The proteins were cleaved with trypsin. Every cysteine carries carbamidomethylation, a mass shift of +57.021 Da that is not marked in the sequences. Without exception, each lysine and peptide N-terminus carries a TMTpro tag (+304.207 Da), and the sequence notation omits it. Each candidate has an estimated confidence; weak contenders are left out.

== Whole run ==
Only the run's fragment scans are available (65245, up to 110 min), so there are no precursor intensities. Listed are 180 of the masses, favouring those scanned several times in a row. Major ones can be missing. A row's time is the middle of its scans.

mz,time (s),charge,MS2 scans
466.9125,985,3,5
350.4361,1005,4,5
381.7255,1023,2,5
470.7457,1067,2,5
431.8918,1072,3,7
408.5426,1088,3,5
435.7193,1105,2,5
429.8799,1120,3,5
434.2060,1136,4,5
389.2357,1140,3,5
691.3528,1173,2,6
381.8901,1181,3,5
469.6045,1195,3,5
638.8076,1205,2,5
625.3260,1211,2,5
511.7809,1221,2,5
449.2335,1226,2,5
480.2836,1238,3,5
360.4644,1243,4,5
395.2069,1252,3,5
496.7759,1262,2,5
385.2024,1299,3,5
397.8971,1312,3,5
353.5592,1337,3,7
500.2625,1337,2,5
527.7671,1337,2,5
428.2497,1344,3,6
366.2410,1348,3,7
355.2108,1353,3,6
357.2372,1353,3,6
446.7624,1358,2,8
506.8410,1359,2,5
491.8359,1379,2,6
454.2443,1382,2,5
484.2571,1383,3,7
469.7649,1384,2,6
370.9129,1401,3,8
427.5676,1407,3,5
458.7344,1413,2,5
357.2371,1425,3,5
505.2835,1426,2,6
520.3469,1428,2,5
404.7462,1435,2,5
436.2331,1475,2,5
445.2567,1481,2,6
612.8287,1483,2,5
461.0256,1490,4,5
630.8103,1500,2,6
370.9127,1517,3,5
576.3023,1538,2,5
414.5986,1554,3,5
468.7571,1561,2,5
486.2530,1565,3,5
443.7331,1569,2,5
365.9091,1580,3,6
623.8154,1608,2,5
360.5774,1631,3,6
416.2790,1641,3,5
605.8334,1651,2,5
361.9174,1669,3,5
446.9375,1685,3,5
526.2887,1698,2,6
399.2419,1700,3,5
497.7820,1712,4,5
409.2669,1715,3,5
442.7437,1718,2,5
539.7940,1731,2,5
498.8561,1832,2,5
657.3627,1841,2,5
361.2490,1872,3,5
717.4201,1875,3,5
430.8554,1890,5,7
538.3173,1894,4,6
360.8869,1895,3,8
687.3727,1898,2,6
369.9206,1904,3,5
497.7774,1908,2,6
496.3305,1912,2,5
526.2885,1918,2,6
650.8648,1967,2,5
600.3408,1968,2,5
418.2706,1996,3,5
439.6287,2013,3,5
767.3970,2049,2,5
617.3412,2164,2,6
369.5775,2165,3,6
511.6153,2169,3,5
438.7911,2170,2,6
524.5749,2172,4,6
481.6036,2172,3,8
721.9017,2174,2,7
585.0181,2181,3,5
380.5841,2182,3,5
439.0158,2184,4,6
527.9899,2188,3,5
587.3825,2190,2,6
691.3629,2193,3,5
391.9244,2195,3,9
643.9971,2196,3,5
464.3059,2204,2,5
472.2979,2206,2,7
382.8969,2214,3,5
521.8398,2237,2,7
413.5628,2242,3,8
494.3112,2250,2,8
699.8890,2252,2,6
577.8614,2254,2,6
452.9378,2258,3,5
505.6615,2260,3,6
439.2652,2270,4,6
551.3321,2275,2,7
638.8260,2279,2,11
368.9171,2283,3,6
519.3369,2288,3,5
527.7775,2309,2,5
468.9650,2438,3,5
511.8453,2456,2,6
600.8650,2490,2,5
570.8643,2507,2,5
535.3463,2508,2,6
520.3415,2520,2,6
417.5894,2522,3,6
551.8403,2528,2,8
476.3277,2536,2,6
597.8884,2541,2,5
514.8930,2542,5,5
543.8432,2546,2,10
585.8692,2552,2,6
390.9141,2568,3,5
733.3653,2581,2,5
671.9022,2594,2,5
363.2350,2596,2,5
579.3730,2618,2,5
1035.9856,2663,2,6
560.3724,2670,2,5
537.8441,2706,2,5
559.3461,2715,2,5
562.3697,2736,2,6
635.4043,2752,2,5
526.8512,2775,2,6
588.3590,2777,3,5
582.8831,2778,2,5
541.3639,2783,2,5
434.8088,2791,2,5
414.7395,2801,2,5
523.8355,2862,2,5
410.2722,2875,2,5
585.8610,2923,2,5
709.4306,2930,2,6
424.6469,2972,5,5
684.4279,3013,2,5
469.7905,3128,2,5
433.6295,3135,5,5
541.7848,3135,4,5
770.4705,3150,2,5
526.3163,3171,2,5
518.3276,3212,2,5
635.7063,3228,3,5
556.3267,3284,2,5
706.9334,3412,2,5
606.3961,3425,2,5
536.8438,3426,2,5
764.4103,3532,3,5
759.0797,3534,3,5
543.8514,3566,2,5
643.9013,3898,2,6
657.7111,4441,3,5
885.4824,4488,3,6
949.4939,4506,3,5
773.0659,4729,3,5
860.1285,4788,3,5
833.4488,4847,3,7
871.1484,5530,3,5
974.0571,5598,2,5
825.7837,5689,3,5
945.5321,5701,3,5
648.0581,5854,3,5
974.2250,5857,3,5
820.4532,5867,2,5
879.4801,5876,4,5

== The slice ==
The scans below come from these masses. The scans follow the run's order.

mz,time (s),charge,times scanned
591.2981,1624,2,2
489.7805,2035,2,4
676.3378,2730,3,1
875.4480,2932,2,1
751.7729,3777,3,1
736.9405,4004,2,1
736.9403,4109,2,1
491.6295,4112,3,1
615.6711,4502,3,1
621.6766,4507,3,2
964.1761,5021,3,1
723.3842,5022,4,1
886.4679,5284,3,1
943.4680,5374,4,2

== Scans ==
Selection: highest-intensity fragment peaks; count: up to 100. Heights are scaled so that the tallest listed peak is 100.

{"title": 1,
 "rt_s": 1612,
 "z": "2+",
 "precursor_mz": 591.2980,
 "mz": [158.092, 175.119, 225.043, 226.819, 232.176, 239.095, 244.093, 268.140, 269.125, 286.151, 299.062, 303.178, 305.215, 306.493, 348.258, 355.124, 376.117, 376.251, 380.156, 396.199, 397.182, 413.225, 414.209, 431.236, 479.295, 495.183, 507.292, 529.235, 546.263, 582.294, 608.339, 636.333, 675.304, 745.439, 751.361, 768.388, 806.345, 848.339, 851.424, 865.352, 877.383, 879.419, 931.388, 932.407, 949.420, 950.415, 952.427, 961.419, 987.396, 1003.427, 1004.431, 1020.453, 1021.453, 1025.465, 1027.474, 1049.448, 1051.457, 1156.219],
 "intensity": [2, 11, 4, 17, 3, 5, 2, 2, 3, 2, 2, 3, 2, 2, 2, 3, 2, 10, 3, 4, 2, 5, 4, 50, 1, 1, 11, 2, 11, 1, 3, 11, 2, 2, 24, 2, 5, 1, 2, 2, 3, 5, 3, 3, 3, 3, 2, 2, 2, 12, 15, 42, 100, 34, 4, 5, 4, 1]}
Rank 1: AMEDQQR
Assignment confidence: secure, 99%
What each peak is: {"431.236": "y3", "751.361": "b4", "175.119": "y1", "546.263": "y4", "507.292": "b2", "636.333": "b3", "376.251": "b1", "413.225": "y3-18", "879.419": "b5", "806.345": "y6", "414.209": "y3-17", "303.178": "y2", "608.339": "a3", "529.235": "y4-17", "286.151": "y2-17", "675.304": "y5", "851.424": "a5", "158.092": "y1-17", "305.215": "intact tag", "348.258": "a1", "376.117": "internal MED", "582.294": "prec-18^2", "479.295": "a2"}

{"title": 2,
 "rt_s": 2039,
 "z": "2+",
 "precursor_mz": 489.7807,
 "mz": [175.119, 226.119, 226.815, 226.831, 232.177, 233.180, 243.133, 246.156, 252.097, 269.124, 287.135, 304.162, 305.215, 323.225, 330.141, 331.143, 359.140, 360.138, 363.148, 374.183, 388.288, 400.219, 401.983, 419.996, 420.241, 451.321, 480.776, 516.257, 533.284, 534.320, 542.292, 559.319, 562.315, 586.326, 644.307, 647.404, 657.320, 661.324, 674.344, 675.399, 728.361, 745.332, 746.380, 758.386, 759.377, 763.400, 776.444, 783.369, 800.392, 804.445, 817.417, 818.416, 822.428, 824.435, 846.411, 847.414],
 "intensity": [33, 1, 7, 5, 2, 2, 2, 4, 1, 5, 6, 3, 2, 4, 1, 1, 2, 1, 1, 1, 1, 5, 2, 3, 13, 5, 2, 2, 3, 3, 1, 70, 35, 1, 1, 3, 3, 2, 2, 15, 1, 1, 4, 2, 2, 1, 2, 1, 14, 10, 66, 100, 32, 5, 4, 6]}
Rank 1: unidentified

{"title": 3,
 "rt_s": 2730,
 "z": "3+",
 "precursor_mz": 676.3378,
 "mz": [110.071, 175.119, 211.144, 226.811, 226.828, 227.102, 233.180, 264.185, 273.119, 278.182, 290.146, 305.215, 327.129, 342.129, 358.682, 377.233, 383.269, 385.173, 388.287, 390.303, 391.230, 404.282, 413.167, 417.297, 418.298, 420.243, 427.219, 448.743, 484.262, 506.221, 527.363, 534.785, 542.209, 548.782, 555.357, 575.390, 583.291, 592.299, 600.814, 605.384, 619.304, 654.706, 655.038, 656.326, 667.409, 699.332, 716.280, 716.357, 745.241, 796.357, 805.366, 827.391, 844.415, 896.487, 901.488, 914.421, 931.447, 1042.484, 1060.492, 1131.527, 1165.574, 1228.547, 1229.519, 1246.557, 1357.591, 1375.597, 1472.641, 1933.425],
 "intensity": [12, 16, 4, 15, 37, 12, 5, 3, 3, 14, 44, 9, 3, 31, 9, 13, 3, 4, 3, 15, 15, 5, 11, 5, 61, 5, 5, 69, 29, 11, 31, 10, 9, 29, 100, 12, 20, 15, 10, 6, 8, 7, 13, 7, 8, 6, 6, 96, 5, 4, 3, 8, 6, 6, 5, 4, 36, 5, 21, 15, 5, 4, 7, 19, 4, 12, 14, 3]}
Rank 1: LHPEDAESQPLTDDR
Assignment confidence: secure, 99%
What each peak is: {"555.357": "b2", "716.357": "y6", "448.743": "b5^2", "418.298": "b1", "290.146": "y2", "931.447": "y8", "342.129": "internal PED", "527.363": "a2", "484.262": "b6^2", "548.782": "b7^2", "1060.492": "y9", "583.291": "b8-18^2", "1246.557": "y11", "175.119": "y1", "390.303": "a1", "391.230": "b4^2", "592.299": "b8^2", "1131.527": "y10", "1472.641": "y13", "278.182": "b2^2", "227.102": "internal PE", "110.071": "Imm-H", "1375.597": "y12", "413.167": "internal PEDA", "506.221": "y4", "358.682": "y6^2", "305.215": "intact tag", "542.209": "internal PEDAE", "619.304": "y5", "827.391": "y7-17", "656.326": "b9^2", "1229.519": "y11-17", "896.487": "b5", "844.415": "y7", "699.332": "y6-17", "427.219": "internal PLTD", "1165.574": "b8-18", "1042.484": "y9-18", "914.421": "y8-17", "1228.547": "y11-18", "796.357": "y14-18^2", "211.144": "internal PL", "1357.591": "y12-18", "273.119": "y2-17"}

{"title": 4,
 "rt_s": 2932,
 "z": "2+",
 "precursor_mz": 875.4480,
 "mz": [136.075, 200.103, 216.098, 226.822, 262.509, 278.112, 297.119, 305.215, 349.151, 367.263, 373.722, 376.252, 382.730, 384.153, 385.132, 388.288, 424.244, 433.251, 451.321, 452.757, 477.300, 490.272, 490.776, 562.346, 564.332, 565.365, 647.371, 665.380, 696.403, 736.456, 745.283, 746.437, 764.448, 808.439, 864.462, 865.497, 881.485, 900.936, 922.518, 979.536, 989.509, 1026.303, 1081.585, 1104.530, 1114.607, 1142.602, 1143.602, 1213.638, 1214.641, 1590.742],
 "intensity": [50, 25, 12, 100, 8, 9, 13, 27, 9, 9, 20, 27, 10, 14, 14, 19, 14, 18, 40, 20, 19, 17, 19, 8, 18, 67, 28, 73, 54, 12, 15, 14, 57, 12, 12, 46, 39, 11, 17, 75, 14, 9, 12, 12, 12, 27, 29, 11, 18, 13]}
Rank 1: unidentified

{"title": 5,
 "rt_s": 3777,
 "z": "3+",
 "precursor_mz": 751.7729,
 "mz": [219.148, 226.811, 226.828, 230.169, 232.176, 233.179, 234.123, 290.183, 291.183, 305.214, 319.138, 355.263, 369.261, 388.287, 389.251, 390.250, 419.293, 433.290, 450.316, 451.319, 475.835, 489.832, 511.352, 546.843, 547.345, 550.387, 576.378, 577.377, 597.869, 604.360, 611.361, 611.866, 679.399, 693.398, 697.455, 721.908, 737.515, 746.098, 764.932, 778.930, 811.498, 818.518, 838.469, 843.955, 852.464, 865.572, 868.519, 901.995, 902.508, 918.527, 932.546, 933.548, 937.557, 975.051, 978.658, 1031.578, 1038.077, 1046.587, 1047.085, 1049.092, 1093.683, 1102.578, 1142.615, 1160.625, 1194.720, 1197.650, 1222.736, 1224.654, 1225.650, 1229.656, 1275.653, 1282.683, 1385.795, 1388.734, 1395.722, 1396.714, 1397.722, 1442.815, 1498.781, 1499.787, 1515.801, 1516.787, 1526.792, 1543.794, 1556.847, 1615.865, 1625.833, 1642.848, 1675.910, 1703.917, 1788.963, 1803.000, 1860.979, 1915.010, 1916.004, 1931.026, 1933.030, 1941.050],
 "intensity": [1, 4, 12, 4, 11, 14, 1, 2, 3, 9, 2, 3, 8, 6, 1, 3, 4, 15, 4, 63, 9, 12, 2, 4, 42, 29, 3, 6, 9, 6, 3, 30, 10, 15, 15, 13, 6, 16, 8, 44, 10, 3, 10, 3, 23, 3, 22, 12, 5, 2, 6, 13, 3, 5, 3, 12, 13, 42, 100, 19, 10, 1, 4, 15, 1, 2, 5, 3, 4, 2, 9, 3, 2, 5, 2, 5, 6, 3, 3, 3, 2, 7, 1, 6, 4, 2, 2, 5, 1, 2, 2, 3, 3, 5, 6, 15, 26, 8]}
Rank 1: KQIDEYGNFVK
Assignment confidence: secure, 99%
What each peak is: {"451.319": "y1", "778.930": "b8^2", "547.345": "b4^2", "611.866": "b5^2", "550.387": "y2", "852.464": "b9^2", "868.519": "y5", "746.098": "prec-17^3", "693.398": "b6^2", "697.455": "y3", "433.290": "b2^2", "1160.625": "y7", "721.908": "b7^2", "1031.578": "y6", "901.995": "b10^2", "489.832": "b3^2", "811.498": "y4", "1093.683": "b4", "305.214": "intact tag", "1275.653": "y8", "369.261": "b1^2", "1516.787": "y10", "737.515": "b1", "1222.736": "b5", "1388.734": "y9", "1556.847": "b8", "1142.615": "y7-18", "865.572": "b2", "1499.787": "y10-18 iso1", "1803.000": "b10", "978.658": "b3", "1442.815": "b7", "843.955": "b9-17^2", "1498.781": "y10-18", "1385.795": "b6", "319.138": "internal GNF", "1703.917": "b9"}

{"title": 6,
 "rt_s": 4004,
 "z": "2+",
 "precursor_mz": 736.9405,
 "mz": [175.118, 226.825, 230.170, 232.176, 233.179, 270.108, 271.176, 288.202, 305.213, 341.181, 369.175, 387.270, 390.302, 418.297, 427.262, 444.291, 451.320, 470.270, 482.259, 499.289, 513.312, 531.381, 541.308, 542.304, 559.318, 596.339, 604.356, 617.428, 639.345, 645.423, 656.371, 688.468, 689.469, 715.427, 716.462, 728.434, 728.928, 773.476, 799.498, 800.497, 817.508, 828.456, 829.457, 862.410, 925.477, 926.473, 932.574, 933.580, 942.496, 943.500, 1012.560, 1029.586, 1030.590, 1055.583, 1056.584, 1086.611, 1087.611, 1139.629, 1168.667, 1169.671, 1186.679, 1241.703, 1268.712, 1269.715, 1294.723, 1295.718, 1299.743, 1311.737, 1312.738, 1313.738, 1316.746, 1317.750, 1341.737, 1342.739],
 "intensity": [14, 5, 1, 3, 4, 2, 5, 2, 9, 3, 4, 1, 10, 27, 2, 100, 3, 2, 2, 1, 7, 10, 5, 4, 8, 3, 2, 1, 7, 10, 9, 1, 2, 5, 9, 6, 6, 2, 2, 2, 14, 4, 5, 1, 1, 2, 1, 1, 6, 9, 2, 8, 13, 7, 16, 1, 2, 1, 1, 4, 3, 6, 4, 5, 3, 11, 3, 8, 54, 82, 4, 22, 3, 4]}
Rank 1: LLNATPN[Deamidated]GVIR
Assignment confidence: secure, 99%
What each peak is: {"444.291": "y4", "418.297": "b1", "817.508": "b5", "175.118": "y1", "531.381": "b2", "390.302": "a1", "645.423": "b3", "716.462": "b4", "656.371": "y6", "305.213": "intact tag", "1029.586": "b7", "559.318": "y5", "639.345": "y6-17", "1055.583": "y10", "942.496": "y9", "271.176": "y2-17", "369.175": "internal PN[Deamidated]GV", "828.456": "y8", "288.202": "y2", "482.259": "internal PN[Deamidated]GVI", "799.498": "b5-18", "270.108": "internal PN[Deamidated]G", "427.262": "y4-17", "1012.560": "b7-17", "688.468": "a4", "617.428": "a3", "387.270": "y3", "1086.611": "b8", "925.477": "y9-17"}

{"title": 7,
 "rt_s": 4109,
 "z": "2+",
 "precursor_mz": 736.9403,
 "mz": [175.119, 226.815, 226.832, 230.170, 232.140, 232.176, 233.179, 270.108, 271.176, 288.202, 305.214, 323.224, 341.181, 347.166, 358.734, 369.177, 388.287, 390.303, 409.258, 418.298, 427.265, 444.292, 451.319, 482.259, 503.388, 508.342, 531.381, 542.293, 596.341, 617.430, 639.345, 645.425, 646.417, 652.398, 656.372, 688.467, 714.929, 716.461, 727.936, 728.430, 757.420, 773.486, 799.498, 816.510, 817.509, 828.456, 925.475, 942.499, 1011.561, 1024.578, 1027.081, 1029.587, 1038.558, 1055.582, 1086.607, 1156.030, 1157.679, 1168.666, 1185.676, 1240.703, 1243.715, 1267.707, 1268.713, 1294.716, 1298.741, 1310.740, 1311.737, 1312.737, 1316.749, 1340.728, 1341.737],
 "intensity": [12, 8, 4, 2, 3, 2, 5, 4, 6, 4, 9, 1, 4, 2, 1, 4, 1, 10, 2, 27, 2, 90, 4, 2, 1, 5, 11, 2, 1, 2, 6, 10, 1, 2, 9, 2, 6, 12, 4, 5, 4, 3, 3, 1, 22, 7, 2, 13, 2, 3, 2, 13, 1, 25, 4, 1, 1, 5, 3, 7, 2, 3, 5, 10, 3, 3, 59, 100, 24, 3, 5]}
Same precursor as scan 6, but 2 min later. The peaks in common include scan 6's b8, y1, y2, y4, y6, y8, y9 and y10.
Rank 1: LLNATPN[Deamidated]GVIR
Assignment confidence: secure, 99%
What each peak is: {"444.292": "y4", "418.298": "b1", "1055.582": "y10", "817.509": "b5", "1029.587": "b7", "942.499": "y9", "716.461": "b4", "175.119": "y1", "531.381": "b2", "390.303": "a1", "645.425": "b3", "656.372": "y6", "305.214": "intact tag", "828.456": "y8", "639.345": "y6-17", "271.176": "y2-17", "728.430": "prec-17^2", "288.202": "y2", "757.420": "y7", "270.108": "internal PN[Deamidated]G", "369.177": "internal PN[Deamidated]GV", "1086.607": "b8", "727.936": "prec-18^2", "1185.676": "b9", "799.498": "b5-18", "925.475": "y9-17", "482.259": "internal PN[Deamidated]GVI", "688.467": "a4", "427.265": "y4-17", "542.293": "y5-17", "617.430": "a3", "1157.679": "a9", "503.388": "a2", "1038.558": "y10-17"}

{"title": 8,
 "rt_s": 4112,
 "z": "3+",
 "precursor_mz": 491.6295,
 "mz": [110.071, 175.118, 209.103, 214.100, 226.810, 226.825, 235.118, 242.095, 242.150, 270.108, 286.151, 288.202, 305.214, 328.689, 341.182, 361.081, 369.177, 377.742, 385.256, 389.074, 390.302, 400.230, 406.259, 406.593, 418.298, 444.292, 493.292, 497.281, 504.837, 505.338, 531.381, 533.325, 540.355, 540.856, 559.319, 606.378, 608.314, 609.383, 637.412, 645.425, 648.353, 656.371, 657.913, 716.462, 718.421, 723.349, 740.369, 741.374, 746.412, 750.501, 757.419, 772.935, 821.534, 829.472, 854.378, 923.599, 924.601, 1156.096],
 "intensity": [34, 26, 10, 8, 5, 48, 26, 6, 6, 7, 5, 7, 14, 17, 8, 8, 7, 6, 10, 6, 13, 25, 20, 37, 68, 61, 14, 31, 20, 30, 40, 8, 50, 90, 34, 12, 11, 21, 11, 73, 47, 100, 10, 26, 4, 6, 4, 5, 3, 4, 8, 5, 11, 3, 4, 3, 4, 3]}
The same neutral mass as scan 6, at another charge, but 2 min later. The peaks in common include that scan's b2, b3, b4, y1, y2, y4, y5 and y6.
Rank 1: LLNATPN[Deamidated]GVIR
Assignment confidence: secure, 99%
What each peak is: {"656.371": "y6", "645.425": "b3", "418.298": "b1", "444.292": "y4", "531.381": "b2", "559.319": "y5", "716.462": "b4", "175.118": "y1", "328.689": "y6^2", "305.214": "intact tag", "390.302": "a1", "757.419": "y7", "369.177": "internal PN[Deamidated]GV", "288.202": "y2", "270.108": "internal PN[Deamidated]G"}

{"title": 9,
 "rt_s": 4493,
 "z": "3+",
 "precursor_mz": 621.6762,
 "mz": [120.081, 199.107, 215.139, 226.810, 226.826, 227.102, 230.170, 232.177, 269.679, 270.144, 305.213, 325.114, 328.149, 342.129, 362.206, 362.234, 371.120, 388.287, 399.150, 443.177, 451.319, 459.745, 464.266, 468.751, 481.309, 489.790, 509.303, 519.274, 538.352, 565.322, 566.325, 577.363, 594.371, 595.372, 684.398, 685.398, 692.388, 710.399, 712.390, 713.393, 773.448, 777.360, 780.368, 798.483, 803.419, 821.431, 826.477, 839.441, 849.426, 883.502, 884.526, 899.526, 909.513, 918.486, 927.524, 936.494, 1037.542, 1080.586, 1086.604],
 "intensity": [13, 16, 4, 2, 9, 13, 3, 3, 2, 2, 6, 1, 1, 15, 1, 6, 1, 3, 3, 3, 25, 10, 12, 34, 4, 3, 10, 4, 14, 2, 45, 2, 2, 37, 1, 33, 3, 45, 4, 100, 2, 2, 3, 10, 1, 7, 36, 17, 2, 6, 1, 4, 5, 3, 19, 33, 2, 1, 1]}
Rank 1: GFGFITPEDGSK
Assignment confidence: secure, 99%
What each peak is: {"713.393": "b4", "566.325": "b3", "710.399": "y4", "595.372": "y3", "826.477": "b5", "468.751": "y6^2", "685.398": "a4", "936.494": "y6", "451.319": "y1", "927.524": "b6", "839.441": "y5", "199.107": "internal TP", "342.129": "internal PED", "538.352": "y2", "227.102": "internal PE", "120.081": "Imm-F", "798.483": "a5", "509.303": "b2", "459.745": "y6-18^2", "821.431": "y5-18", "362.234": "b1", "305.213": "intact tag", "909.513": "b6-18", "215.139": "internal IT", "519.274": "y7^2", "481.309": "a2", "899.526": "a6", "692.388": "y4-18", "918.486": "y6-18", "399.150": "internal PEDG", "443.177": "internal TPED", "1037.542": "y7", "577.363": "y3-18", "269.679": "y2^2", "362.206": "internal FIT", "328.149": "internal TPE"}

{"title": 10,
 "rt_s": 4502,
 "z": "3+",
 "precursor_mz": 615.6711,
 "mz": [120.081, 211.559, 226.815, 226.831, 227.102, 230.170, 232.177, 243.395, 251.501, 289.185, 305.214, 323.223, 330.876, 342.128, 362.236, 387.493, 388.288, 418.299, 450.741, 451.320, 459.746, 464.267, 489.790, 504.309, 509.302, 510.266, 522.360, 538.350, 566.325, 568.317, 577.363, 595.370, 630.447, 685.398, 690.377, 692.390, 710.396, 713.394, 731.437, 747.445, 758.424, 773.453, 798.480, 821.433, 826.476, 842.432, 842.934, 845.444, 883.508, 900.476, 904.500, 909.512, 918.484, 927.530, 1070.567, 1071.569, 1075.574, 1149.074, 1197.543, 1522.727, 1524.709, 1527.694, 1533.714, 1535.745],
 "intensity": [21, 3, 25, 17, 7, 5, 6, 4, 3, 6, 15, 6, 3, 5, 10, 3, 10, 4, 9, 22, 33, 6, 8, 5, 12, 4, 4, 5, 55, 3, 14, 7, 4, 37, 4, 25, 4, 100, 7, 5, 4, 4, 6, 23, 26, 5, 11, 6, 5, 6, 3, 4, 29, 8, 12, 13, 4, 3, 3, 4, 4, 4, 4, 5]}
Relative to scan 9, the neutral mass is about 18.02 Da lighter. Recurring here: scan 9's b2, b3, b4, b5, b6, y1, y2 and y3. Shifted by that mass, divided by the ion's charge: scan 9's y4 to 692.390, y5 to 821.433, y6 to 918.484, y6^2 to 459.746, y7^2 to 510.266.
Rank 1: GFGFITPED[Dehydrated]GSK
Assignment confidence: uncertain, 55%
Other possibilities: GFGFITPE[Dehydrated]DGSK (outside chance, 30%); something unlisted (outside chance, 15%)
The doubt is over which residue is modified.
What each peak is for the leading candidate: {"713.394": "b4", "566.325": "b3", "685.398": "a4", "459.746": "y6^2", "918.484": "y6", "826.476": "b5", "692.390": "y4", "821.433": "y5", "451.320": "y1", "120.081": "Imm-F", "305.214": "intact tag", "577.363": "y3-18", "509.302": "b2", "362.236": "b1", "450.741": "y6-18^2", "927.530": "b6", "595.370": "y3", "227.102": "internal PE", "900.476": "y6-18", "798.480": "a5", "289.185": "y3-18^2", "538.350": "y2", "510.266": "y7^2", "909.512": "b6-18"}

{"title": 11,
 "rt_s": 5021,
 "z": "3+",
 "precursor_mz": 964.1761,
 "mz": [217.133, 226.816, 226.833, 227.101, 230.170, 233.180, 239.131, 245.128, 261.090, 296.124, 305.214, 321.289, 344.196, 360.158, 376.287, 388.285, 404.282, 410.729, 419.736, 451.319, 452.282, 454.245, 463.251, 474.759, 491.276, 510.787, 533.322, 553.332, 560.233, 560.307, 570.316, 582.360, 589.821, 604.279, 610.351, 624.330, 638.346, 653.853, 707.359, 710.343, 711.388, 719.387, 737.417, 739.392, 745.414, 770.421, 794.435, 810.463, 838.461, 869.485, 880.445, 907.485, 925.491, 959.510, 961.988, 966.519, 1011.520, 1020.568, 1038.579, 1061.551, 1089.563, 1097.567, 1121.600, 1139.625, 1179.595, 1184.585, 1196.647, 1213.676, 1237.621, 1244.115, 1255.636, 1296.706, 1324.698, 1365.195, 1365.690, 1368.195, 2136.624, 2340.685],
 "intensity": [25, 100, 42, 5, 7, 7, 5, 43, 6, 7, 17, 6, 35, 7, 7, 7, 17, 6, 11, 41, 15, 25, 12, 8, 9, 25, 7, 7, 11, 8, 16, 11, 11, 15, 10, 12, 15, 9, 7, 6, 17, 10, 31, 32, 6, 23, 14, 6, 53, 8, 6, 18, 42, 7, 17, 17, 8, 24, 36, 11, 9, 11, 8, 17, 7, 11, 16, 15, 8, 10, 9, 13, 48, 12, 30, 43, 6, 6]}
Rank 1: VEGELMRPPGYPEYVVGMMK
Assignment confidence: secure, 99%
What each peak is: {"451.319": "y1", "770.421": "y4", "305.214": "intact tag", "404.282": "b1", "961.988": "b14^2", "1296.706": "b9-17", "582.360": "y2", "1244.115": "y19^2", "719.387": "b4", "1089.563": "b17^2", "1011.520": "b15^2", "560.307": "b7^2", "869.485": "y5", "1179.595": "y18^2", "376.287": "a1", "533.322": "b2", "880.445": "b13^2"}

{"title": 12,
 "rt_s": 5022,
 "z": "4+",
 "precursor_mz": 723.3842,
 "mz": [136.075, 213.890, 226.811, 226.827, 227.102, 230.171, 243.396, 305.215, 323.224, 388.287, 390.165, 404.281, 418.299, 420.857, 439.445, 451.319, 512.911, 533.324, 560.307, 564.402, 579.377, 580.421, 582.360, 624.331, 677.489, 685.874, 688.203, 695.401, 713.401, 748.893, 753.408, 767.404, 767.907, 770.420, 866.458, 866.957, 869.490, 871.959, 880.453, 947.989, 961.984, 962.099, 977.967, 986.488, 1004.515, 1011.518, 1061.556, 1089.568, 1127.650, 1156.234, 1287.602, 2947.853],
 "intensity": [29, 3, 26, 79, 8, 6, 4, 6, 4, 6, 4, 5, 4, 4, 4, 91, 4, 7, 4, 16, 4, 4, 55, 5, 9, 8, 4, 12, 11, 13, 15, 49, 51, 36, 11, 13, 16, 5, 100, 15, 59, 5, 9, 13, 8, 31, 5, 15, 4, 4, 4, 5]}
The same neutral mass as scan 11, in a different charge state and at about the same time. The peaks in common include scan 11's b13^2, b14^2, b15^2, b17^2, y1, y2, y4 and y5.
Rank 1: VEGELMRPPGYPEYVVGMMK
Assignment confidence: secure, 99%
What each peak is: {"880.453": "b13^2", "451.319": "y1", "961.984": "b14^2", "582.360": "y2", "767.907": "b11^2 iso1", "767.404": "b11^2", "770.420": "y4", "1011.518": "b15^2", "136.075": "Imm-Y", "869.490": "y5", "1089.568": "b17^2", "713.401": "y3", "685.874": "b10^2", "227.102": "internal PE", "533.324": "b2", "305.215": "intact tag", "404.281": "b1", "560.307": "b7^2", "390.165": "internal YPE"}

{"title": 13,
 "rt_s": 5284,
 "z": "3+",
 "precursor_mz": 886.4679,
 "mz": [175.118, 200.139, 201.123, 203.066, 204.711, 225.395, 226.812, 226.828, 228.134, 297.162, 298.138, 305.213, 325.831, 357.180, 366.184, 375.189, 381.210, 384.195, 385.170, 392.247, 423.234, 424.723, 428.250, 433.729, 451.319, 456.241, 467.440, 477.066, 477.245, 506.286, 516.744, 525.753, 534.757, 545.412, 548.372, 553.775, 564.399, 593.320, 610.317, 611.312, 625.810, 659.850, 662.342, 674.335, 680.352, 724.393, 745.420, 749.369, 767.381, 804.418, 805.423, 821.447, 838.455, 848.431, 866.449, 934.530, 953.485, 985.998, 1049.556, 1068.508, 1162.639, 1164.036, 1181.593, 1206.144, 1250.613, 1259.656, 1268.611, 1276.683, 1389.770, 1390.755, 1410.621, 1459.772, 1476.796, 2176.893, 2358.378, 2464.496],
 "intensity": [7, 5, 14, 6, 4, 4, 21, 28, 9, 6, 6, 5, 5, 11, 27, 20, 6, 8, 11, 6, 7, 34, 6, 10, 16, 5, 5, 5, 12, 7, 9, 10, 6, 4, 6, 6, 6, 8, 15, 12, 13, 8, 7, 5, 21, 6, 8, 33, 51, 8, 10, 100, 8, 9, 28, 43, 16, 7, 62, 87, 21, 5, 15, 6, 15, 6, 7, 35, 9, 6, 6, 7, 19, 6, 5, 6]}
Rank 1: SGGSSSVSDISLNLDLPLSTTFR
Assignment confidence: secure, 99%
What each peak is: {"821.447": "y7", "1068.508": "b9", "1049.556": "y9", "767.381": "b6", "934.530": "y8", "1276.683": "y11", "749.369": "b6-18", "866.449": "b7", "1162.639": "y10", "680.352": "b5", "1476.796": "y13", "953.485": "b8", "1181.593": "b10", "1250.613": "b11-18", "201.123": "internal IS", "611.312": "y5", "228.134": "internal LN", "848.431": "b7-18", "1389.770": "y12", "804.418": "y7-17", "593.320": "b4", "838.455": "a7", "506.286": "b3", "662.342": "b5-18", "1459.772": "y13-17", "423.234": "y3", "1268.611": "b11", "175.118": "y1", "392.247": "b1", "724.393": "y6", "428.250": "internal ISLN", "1259.656": "y11-17", "203.066": "internal SD", "305.213": "intact tag", "456.241": "internal LNLD", "200.139": "internal LN-28"}

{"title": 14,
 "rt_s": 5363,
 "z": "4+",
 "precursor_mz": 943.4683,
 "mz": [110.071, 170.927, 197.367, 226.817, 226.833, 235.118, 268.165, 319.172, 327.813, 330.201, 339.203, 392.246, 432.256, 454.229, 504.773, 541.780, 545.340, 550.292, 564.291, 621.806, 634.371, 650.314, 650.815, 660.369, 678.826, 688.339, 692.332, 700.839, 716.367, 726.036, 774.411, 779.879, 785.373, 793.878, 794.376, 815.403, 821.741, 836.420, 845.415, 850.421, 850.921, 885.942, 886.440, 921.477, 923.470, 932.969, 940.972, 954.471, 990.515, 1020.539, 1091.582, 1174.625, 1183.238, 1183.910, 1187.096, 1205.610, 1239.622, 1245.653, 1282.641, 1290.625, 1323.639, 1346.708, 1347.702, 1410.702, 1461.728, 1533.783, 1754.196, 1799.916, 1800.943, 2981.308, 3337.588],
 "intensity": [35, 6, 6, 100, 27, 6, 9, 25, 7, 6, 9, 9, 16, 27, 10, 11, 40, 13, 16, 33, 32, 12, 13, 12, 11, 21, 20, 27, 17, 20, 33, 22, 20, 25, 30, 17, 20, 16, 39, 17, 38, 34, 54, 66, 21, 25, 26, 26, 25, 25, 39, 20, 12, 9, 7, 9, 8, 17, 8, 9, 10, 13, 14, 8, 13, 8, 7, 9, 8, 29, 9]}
Rank 1: SLEANNGHDGTWIAHPGLADTAM[Oxidation]AVFNDILGSR
Assignment confidence: secure, 99%
What each peak is: {"921.477": "y8", "886.440": "b14^2 iso1", "545.340": "y5", "1091.582": "y10", "110.071": "Imm-H", "885.942": "b14^2", "621.806": "b9^2", "774.411": "y7", "634.371": "b3", "794.376": "b12^2 iso1", "700.839": "b11^2", "454.229": "internal PGLAD", "954.471": "b15^2", "990.515": "b7", "1020.539": "y9", "319.172": "y3", "793.878": "b12^2", "1174.625": "y11-64", "692.332": "b11-17^2", "850.421": "b13^2", "1245.653": "y12-64", "432.256": "y4", "564.291": "b8^2", "1347.702": "y13-64 iso1", "1461.728": "y14-64", "650.815": "b10^2 iso1", "1346.708": "y13-64", "650.314": "b10^2", "660.369": "y6", "392.246": "b1", "339.203": "internal PGLA", "1799.916": "y18-64", "268.165": "internal PGL", "1410.702": "y13", "235.118": "internal HP"}

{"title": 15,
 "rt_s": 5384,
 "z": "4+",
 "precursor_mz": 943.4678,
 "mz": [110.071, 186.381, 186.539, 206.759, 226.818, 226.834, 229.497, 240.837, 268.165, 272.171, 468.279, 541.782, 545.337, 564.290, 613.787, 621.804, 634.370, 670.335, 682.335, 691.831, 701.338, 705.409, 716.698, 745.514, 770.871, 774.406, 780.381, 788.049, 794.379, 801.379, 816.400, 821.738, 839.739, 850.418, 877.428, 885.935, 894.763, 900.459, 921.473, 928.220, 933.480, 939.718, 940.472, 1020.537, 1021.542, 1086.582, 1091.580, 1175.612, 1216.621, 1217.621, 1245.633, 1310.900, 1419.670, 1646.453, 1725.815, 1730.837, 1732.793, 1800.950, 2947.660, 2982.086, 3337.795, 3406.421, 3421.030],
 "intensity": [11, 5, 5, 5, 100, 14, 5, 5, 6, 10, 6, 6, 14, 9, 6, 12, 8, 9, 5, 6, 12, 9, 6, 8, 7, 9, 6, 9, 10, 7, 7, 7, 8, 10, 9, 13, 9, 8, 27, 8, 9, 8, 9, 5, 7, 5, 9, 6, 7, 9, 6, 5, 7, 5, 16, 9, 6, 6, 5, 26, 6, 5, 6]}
Same precursor as scan 14 and at about the same time. Shared peaks include that scan's b9^2, b13^2, b14^2, y5, y7, y8, y9 and y10.
Rank 1: SLEANNGHDGTWIAHPGLADTAM[Oxidation]AVFNDILGSR
Assignment confidence: probable, 90%
What each peak is: {"921.473": "y8", "545.337": "y5", "885.935": "b14^2", "621.804": "b9^2", "110.071": "Imm-H", "850.418": "b13^2", "564.290": "b8^2", "1091.580": "y10", "933.480": "b6", "705.409": "b4", "774.406": "y7", "877.428": "b14-17^2", "634.370": "b3", "1419.670": "y27^2", "1021.542": "y9 iso1", "268.165": "internal PGL", "691.831": "b11-18^2", "1020.537": "y9"}

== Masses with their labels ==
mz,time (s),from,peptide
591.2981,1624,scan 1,AMEDQQR
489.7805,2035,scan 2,no label
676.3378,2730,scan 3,LHPEDAESQPLTDDR
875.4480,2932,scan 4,no label
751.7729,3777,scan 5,KQIDEYGNFVK
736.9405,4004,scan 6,LLNATPN[Deamidated]GVIR
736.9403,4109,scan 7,LLNATPN[Deamidated]GVIR
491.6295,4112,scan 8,LLNATPN[Deamidated]GVIR
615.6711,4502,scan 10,GFGFITPED[Dehydrated]GSK (site uncertain)
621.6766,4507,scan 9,GFGFITPEDGSK
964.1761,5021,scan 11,VEGELMRPPGYPEYVVGMMK
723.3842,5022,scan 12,VEGELMRPPGYPEYVVGMMK
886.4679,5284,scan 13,SGGSSSVSDISLNLDLPLSTTFR
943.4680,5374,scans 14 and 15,SLEANNGHDGTWIAHPGLADTAM[Oxidation]AVFNDILGSR